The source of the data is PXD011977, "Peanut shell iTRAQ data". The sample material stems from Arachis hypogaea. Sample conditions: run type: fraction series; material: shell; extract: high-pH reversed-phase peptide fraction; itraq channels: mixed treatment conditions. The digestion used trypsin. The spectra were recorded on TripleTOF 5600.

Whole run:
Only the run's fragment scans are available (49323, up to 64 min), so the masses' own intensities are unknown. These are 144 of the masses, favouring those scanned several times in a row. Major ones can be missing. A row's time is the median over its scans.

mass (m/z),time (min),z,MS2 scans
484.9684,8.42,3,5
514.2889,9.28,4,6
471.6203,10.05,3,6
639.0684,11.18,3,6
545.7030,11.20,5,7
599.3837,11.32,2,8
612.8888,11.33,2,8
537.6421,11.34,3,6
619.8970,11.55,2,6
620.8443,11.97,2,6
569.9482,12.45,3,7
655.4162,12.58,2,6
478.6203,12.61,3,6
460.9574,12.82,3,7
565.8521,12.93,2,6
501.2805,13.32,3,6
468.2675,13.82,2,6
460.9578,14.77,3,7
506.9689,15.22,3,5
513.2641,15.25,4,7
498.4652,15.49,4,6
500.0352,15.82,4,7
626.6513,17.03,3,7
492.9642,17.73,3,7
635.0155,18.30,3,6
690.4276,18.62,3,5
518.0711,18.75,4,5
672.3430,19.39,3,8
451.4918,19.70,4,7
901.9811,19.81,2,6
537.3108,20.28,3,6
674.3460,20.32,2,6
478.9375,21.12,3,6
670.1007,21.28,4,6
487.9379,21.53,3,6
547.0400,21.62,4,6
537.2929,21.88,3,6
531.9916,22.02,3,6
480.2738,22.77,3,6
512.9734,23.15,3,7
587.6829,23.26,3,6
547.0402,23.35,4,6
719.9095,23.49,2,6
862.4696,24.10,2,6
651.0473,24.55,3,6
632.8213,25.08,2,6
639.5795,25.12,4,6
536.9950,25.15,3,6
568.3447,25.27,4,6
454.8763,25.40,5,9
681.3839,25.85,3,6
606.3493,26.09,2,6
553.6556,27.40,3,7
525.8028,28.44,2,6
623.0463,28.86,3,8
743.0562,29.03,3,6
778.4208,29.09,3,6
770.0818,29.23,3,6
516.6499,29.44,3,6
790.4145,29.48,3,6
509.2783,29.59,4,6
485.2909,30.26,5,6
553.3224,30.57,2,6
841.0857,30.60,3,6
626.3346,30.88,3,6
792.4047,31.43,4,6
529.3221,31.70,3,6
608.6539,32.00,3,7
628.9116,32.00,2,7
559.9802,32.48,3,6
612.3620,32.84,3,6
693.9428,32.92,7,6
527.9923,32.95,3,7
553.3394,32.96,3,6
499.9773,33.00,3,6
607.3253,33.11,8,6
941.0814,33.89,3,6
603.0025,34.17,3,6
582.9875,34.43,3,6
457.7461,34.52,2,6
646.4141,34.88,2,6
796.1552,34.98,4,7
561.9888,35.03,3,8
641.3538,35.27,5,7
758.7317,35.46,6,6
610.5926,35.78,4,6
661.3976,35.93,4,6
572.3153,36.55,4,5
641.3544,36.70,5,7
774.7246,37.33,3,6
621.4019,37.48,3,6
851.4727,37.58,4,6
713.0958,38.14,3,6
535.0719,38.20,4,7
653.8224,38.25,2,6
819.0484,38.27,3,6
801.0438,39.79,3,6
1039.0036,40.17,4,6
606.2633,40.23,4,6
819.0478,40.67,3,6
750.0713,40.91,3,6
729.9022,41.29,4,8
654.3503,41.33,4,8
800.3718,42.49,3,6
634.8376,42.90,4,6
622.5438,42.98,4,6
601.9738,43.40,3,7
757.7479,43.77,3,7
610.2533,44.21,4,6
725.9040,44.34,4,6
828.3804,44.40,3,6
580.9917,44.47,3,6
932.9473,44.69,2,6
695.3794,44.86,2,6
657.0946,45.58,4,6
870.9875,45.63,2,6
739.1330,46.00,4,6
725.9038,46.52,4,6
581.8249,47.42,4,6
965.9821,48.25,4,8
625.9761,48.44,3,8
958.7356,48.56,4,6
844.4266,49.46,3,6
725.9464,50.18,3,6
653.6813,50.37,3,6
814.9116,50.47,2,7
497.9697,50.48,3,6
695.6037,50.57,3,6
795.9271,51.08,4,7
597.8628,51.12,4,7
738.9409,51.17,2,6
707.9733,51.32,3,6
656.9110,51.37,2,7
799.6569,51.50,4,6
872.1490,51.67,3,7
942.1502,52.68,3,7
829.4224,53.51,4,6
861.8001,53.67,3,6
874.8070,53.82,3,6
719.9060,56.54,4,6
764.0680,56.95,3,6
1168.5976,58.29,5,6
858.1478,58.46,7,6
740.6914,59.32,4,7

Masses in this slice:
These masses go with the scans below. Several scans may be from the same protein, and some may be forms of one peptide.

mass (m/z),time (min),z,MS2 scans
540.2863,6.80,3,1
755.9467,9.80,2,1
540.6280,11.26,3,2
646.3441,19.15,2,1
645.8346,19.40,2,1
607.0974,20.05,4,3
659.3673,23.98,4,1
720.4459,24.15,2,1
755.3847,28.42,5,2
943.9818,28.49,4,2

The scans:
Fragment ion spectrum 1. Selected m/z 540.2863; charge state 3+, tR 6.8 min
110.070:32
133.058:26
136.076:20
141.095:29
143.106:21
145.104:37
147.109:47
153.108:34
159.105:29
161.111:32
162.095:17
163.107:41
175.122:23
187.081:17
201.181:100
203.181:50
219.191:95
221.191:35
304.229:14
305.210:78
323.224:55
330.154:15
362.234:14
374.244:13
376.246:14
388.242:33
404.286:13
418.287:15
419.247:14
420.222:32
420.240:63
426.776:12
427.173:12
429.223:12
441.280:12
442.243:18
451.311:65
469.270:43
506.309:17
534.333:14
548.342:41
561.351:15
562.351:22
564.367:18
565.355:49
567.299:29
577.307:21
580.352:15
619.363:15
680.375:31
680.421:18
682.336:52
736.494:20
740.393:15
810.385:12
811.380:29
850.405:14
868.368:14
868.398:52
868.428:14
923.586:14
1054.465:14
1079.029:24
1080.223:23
Peak annotations:
133.06	y1 +N
565.36	y2 +K(+304.21)
680.38	y3 +D
420.24	b1 +(+304.21)-D
567.30	b2 +F
682.34	b3 +D
811.38	b4 +E
868.40	b5 +G
1054.47	b7 +AD
548.34	y2-NH3
850.41	b5-H2O
305.21	tag ion
Suggested sequence: (+304.21)-DFDEGADK(+304.21)N 90%
Source protein: Ubiquitin-like domain-containing protein (Ahy_A01g004352, A0A445EVU8)

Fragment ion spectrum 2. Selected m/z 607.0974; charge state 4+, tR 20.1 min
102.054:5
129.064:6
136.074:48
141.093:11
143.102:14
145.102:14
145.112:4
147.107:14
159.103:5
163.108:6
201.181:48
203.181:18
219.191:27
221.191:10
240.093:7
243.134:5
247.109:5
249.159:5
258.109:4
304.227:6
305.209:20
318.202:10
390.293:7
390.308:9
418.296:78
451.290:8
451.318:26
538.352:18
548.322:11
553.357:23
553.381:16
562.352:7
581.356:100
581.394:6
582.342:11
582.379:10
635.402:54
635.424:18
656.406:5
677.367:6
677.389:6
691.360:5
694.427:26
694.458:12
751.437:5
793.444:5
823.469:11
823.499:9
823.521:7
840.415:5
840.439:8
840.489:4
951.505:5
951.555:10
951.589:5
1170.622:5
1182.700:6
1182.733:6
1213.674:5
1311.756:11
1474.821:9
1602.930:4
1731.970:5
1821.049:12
Peak annotations:
451.32	y1 +K(+304.21)
538.35	y2 +S
635.40	y3 +P
318.20	y3^2+
1182.73	y5 +K(+304.21)D
1311.76	y6 +E
1474.82	y7 +Y
1731.97	y9 +EQ
418.30	b1 +(+304.21)-L
581.36	b2 +Y
823.50	b4 +IE
951.56	b5 +Q
793.44	y8-NH3^2+
390.31	a1
553.36	a2
243.13	internal IE
258.11	internal EQ
562.35	internal EK(+304.21)
840.44	internal YEK(+304.21)D
102.05	imm E
136.07	imm Y
Suggested sequence: (+304.21)-LYIEQYEK(+304.21)DPSK(+304.21) 99%
Source protein: phosphoglucomutase (alpha-D-glucose-1,6-bisphosphate-dependent) (Ahy_A05g022320, A0A444Z2W0)

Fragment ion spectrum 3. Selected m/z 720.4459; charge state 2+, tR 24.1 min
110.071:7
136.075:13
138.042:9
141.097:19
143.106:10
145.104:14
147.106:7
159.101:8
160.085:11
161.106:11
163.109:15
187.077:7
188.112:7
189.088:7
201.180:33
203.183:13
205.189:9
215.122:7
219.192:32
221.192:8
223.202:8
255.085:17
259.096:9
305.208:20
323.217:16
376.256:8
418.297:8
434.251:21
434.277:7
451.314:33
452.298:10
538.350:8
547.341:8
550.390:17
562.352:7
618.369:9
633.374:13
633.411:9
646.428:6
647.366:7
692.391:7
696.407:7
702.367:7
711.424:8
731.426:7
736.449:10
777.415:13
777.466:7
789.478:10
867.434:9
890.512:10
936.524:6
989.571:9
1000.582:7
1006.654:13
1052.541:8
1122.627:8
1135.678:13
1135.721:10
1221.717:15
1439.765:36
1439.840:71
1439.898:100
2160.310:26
Peak annotations:
451.31	y1 +K(+304.21)
550.39	y2 +V
1006.65	y6
434.25	b1 +(+304.21)-E
547.34	b2 +L
777.42	b4 +TE
890.51	b5 +L
989.57	b6 +V
646.43	y3-NH3
305.21	tag ion
Suggested sequence: (+304.21)-ELTELVK(+304.21) 90%
Source protein: 18 kDa Sin3-associated polypeptide (Ahy_A02g006150, A0A445E8Z9)

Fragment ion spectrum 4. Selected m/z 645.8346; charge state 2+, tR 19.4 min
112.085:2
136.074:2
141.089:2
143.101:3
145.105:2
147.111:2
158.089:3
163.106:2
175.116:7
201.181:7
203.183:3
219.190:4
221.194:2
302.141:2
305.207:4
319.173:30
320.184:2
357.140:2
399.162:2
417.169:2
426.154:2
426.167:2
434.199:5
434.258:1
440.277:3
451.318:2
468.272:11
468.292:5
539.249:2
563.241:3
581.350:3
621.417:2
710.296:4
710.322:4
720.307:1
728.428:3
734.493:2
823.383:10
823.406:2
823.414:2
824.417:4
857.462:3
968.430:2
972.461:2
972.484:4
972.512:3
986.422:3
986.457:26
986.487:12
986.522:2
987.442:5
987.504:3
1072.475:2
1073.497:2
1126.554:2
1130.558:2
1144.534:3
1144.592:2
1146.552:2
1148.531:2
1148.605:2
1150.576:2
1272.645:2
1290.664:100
Peak annotations:
175.12	y1 +R
319.17	y3 +GS
434.20	y4 +D
563.24	y5 +E
710.32	y6 +F
823.38	y7 +L
468.27	b1 +(+304.21)-Y
581.35	b2 +L
728.43	b3 +F
857.46	b4 +E
972.48	b5 +D
158.09	y1-NH3
302.14	y3-NH3
417.17	y4-NH3
440.28	a1
112.09	imm R-NH3
136.07	imm Y
Suggested sequence: (+304.21)-YLFEDGSR 99%
Source protein: phosphoglucomutase (alpha-D-glucose-1,6-bisphosphate-dependent) (Ahy_A05g022320, A0A444Z2W0)

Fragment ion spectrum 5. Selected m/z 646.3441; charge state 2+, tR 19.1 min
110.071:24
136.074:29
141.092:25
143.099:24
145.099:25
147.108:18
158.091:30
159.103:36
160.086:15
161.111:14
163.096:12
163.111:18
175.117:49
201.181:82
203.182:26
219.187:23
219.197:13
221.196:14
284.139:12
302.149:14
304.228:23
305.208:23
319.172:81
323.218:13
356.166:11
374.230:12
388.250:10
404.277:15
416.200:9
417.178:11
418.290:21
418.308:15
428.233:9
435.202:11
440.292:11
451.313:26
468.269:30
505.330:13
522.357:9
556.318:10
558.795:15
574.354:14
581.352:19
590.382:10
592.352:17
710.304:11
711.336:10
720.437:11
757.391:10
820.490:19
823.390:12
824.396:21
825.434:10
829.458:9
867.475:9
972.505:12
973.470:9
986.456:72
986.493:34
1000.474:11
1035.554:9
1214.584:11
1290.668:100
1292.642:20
Peak annotations:
175.12	y1 +R
319.17	y3 +GS
710.30	y6 +FED
823.39	y7 +L
468.27	b1 +(+304.21)-Y
581.35	b2 +L
972.51	b5 +FED
158.09	y1-NH3
302.15	y3-NH3
417.18	y4-NH3
136.07	imm Y
305.21	tag ion
824.40	y7 M+1
Suggested sequence: (+304.21)-YLFEDGSR isolated at M+1 95%
Source protein: phosphoglucomutase (alpha-D-glucose-1,6-bisphosphate-dependent) (Ahy_A05g022320, A0A444Z2W0)

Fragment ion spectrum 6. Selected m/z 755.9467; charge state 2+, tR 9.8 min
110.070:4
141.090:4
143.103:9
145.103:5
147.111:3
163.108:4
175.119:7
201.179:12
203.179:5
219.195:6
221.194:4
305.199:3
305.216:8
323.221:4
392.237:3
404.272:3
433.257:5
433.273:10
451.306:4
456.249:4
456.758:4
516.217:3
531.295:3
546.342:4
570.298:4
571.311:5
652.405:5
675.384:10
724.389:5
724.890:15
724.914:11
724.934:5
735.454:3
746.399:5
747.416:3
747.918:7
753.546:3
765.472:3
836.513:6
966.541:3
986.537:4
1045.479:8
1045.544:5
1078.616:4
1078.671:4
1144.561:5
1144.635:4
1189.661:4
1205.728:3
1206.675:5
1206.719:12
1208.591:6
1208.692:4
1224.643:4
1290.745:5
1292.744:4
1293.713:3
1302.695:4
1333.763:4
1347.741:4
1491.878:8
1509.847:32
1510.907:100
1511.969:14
Peak annotations: none made
Suggested sequence: unknown

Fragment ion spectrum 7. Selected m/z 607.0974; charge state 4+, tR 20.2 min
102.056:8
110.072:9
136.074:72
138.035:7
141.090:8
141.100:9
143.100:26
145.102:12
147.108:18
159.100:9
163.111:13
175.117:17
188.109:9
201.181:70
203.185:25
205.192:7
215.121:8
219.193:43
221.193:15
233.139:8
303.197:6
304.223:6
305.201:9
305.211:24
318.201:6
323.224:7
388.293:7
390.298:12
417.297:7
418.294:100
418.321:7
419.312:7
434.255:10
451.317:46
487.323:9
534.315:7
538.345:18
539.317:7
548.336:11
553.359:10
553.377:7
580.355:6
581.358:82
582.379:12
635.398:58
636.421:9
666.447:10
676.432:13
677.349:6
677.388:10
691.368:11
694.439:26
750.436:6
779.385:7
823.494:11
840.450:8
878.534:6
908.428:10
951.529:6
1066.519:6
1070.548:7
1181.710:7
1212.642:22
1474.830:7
Same precursor as scan 2 and at about the same time. Shared peaks include that scan's b1, b2, y1, y2, y3, y3^2+ and y7.
Peak annotations:
451.32	y1 +K(+304.21)
538.35	y2 +S
635.40	y3 +P
318.20	y3^2+
750.44	y4 +D
1474.83	y7 +YEK(+304.21)
418.29	b1 +(+304.21)-L
581.36	b2 +Y
694.44	b3 +I
951.53	b5 +EQ
676.43	b3-H2O
390.30	a1
553.36	a2
666.45	a3
102.06	imm E
136.07	imm Y
305.21	tag ion
Suggested sequence: (+304.21)-LYIEQYEK(+304.21)DPSK(+304.21) 99%
Source protein: phosphoglucomutase (alpha-D-glucose-1,6-bisphosphate-dependent) (Ahy_A05g022320, A0A444Z2W0)

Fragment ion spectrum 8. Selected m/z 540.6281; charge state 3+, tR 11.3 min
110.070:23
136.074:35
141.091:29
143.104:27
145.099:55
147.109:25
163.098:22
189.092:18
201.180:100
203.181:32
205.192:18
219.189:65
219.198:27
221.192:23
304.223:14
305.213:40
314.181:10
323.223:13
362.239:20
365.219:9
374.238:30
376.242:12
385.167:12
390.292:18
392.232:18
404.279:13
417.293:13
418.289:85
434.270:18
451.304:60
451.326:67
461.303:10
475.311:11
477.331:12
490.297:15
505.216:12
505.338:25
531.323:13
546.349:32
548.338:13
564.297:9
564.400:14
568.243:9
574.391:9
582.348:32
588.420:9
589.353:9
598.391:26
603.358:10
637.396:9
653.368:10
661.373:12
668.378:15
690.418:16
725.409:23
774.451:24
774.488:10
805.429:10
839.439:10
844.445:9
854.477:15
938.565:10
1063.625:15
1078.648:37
Peak annotations:
451.33	y1 +K(+304.21)
598.39	y2 +F
418.29	b1 +(+304.21)-L
546.35	b2 +Q
690.42	b4 +GS
805.43	b5 +D
844.45	b6-H2O
305.21	tag ion
Suggested sequence: (+304.21)-LQGSDGC(+57.02)FK(+304.21) 99%
Source protein: BIG2 domain-containing protein (Ahy_A05g023487, A0A445D3H7)

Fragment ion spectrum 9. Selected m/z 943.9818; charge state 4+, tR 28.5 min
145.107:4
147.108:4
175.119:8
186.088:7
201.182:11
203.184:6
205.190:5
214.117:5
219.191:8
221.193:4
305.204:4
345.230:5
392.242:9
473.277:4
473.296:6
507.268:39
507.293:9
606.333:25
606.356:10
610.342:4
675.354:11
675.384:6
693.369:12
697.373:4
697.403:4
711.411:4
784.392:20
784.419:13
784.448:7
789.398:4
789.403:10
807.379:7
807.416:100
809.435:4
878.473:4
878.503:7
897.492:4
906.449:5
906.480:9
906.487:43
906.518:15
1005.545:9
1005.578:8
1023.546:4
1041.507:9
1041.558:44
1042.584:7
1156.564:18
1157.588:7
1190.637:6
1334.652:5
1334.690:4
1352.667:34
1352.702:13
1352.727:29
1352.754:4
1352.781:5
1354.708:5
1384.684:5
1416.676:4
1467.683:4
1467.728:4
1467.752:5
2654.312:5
Peak annotations:
175.12	y1 +R
345.23	y3 +GI
473.28	y4 +Q
610.34	y5 +H
697.37	y6 +S
784.42	y7 +S
897.49	y8 +I
1041.56	y10 +GS
1156.56	y11 +D
1352.70	y13 +PV
1467.73	y14 +D
2654.31	y21
1384.68	y22^2+ +N
392.24	b1 +(+304.21)-S
507.27	b2 +D
606.33	b3 +V
693.37	b4 +S
807.42	b5 +N
906.49	b6 +V
1005.55	b7 +V
1190.64	b9 +NA
1023.55	y10-H2O
1334.69	y13-H2O
675.35	b4-H2O
789.40	b5-H2O
1416.68	b11-H2O
186.09	internal NA
214.12	internal NV
Suggested sequence: (+304.21)-SDVSNVVNADEFEYK(+304.21)DPVDGSISSHQGIR 99%
Source protein: phosphoglucomutase (alpha-D-glucose-1,6-bisphosphate-dependent) (Ahy_A05g022320, A0A444Z2W0)

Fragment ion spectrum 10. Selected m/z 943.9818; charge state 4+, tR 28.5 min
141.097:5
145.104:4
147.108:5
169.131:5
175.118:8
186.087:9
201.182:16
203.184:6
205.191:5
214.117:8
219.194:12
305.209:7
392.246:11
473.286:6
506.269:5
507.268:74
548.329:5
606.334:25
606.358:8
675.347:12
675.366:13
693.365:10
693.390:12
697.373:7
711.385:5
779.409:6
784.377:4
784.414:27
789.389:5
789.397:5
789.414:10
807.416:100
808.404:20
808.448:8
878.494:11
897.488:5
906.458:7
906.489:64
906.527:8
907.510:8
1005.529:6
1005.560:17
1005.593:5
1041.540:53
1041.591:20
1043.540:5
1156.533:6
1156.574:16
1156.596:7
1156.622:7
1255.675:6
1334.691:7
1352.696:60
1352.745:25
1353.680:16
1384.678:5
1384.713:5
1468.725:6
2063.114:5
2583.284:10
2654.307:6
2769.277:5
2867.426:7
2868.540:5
The same precursor as scan 9 and at about the same time. Recurring here: that scan's y6, y7, y8, y10, y11, y13, y21 and y22^2+.
Peak annotations:
175.12	y1 +R
473.29	y4 +QGI
697.37	y6 +SH
784.41	y7 +S
897.49	y8 +I
1041.54	y10 +GS
1156.57	y11 +D
1352.70	y13 +PV
2063.11	y16 +YK(+304.21)D
2583.28	y20
2654.31	y21 +A
1384.68	y22^2+ +N
2867.43	y23 +V
392.25	b1 +(+304.21)-S
507.27	b2 +D
606.33	b3 +V
693.37	b4 +S
807.42	b5 +N
906.49	b6 +V
1005.56	b7 +V
1334.69	y13-H2O
675.37	b4-H2O
789.40	b5-H2O
878.49	a6
186.09	internal NA
214.12	internal NV
808.45	internal YK(+304.21)DP
Suggested sequence: (+304.21)-SDVSNVVNADEFEYK(+304.21)DPVDGSISSHQGIR 99%
Source protein: phosphoglucomutase (alpha-D-glucose-1,6-bisphosphate-dependent) (Ahy_A05g022320, A0A444Z2W0)

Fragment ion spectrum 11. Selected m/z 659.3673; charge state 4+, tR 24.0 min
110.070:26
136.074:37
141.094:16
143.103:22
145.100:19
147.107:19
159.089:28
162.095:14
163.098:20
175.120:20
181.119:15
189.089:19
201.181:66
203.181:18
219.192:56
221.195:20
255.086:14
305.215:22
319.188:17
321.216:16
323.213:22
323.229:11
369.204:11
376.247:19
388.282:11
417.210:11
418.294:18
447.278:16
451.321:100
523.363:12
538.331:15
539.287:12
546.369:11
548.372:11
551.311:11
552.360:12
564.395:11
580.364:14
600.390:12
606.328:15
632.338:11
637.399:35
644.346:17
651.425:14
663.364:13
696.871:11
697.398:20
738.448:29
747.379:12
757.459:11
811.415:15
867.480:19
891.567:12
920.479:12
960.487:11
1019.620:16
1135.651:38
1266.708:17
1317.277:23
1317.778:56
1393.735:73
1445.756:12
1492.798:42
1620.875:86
Peak annotations:
451.32	y1 +K(+304.21)
637.40	y2 +W
738.45	y3 +T
1135.65	b5
1393.74	b7 +EE
1492.80	b8 +V
1620.88	b9 +Q
867.48	b10^2+ +I
136.07	imm Y
159.09	imm W
305.22	tag ion
Suggested sequence: (+304.21)-GK(+304.21)EPDEEVQIYTWK(+304.21) 99%
Source protein: 18 kDa Sin3-associated polypeptide (Ahy_A02g006150, A0A445E8Z9)

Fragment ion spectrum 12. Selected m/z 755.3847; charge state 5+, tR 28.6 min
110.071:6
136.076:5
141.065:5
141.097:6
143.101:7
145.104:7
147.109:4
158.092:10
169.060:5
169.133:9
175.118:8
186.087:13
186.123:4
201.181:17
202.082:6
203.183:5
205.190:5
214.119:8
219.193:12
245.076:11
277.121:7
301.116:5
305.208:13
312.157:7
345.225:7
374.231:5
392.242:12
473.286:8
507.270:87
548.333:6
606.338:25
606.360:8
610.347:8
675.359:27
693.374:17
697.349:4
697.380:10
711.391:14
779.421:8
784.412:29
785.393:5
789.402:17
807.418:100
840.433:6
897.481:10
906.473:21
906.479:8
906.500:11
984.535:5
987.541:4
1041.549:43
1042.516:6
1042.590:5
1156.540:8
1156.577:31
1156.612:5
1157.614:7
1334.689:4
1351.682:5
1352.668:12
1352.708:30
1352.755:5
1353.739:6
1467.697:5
The same neutral mass as scan 9, at another charge and at about the same time. The peaks in common include that scan's y5, y6, y7, y8, y10, y11, y13 and y14.
Peak annotations:
175.12	y1 +R
345.23	y3 +GI
473.29	y4 +Q
610.35	y5 +H
697.38	y6 +S
784.41	y7 +S
897.48	y8 +I
984.54	y9 +S
1041.55	y10 +G
1156.58	y11 +D
1352.71	y13 +PV
1467.70	y14 +D
392.24	b1 +(+304.21)-S
507.27	b2 +D
606.34	b3 +V
693.37	b4 +S
807.42	b5 +N
906.48	b6 +V
158.09	y1-NH3
1334.69	y13-H2O
675.36	b4-H2O
789.40	b5-H2O
987.54	b7-H2O
779.42	a5
186.09	internal NA
186.12	internal NV-CO
202.08	internal SN
214.12	internal NV
245.08	internal DE
277.12	internal EF
301.12	internal NAD
312.16	internal DPV
548.33	internal K(+304.21)D
110.07	imm H
136.08	imm Y
Suggested sequence: (+304.21)-SDVSNVVNADEFEYK(+304.21)DPVDGSISSHQGIR 99%
Source protein: phosphoglucomutase (alpha-D-glucose-1,6-bisphosphate-dependent) (Ahy_A05g022320, A0A444Z2W0)

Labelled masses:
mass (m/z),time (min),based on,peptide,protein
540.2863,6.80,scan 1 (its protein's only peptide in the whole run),(+304.21)-DFDEGADK(+304.21)N,Ubiquitin-like domain-containing protein (A0A445EVU8) (rests on one peptide)
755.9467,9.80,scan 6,unlabelled,-
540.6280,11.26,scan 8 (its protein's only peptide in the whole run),(+304.21)-LQGSDGC(+57.02)FK(+304.21),BIG2 domain-containing protein (A0A445D3H7) (rests on one peptide)
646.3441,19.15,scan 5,(+304.21)-YLFEDGSR isolated at M+1,"phosphoglucomutase (alpha-D-glucose-1,6-bisphosphate-dependent) (A0A444Z2W0)"
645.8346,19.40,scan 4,(+304.21)-YLFEDGSR,"phosphoglucomutase (alpha-D-glucose-1,6-bisphosphate-dependent) (A0A444Z2W0)"
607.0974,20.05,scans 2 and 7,(+304.21)-LYIEQYEK(+304.21)DPSK(+304.21),"phosphoglucomutase (alpha-D-glucose-1,6-bisphosphate-dependent) (A0A444Z2W0)"
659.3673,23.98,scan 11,(+304.21)-GK(+304.21)EPDEEVQIYTWK(+304.21),18 kDa Sin3-associated polypeptide (A0A445E8Z9)
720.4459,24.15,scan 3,(+304.21)-ELTELVK(+304.21),18 kDa Sin3-associated polypeptide (A0A445E8Z9)
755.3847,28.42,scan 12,(+304.21)-SDVSNVVNADEFEYK(+304.21)DPVDGSISSHQGIR,"phosphoglucomutase (alpha-D-glucose-1,6-bisphosphate-dependent) (A0A444Z2W0)"
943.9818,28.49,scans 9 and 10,(+304.21)-SDVSNVVNADEFEYK(+304.21)DPVDGSISSHQGIR,"phosphoglucomutase (alpha-D-glucose-1,6-bisphosphate-dependent) (A0A444Z2W0)"

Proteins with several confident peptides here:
- Scans 2, 4, 5, 7, 9, 10 and 12: 3 peptides of phosphoglucomutase (alpha-D-glucose-1,6-bisphosphate-dependent) (Ahy_A05g022320, A0A444Z2W0). These scans cover residues 483-519 and 536-547 of its 582 residues.
- Scans 3 and 11: 2 peptides of 18 kDa Sin3-associated polypeptide (Ahy_A02g006150, A0A445E8Z9). These scans cover residues 64-77 and 83-89 of its 153 residues.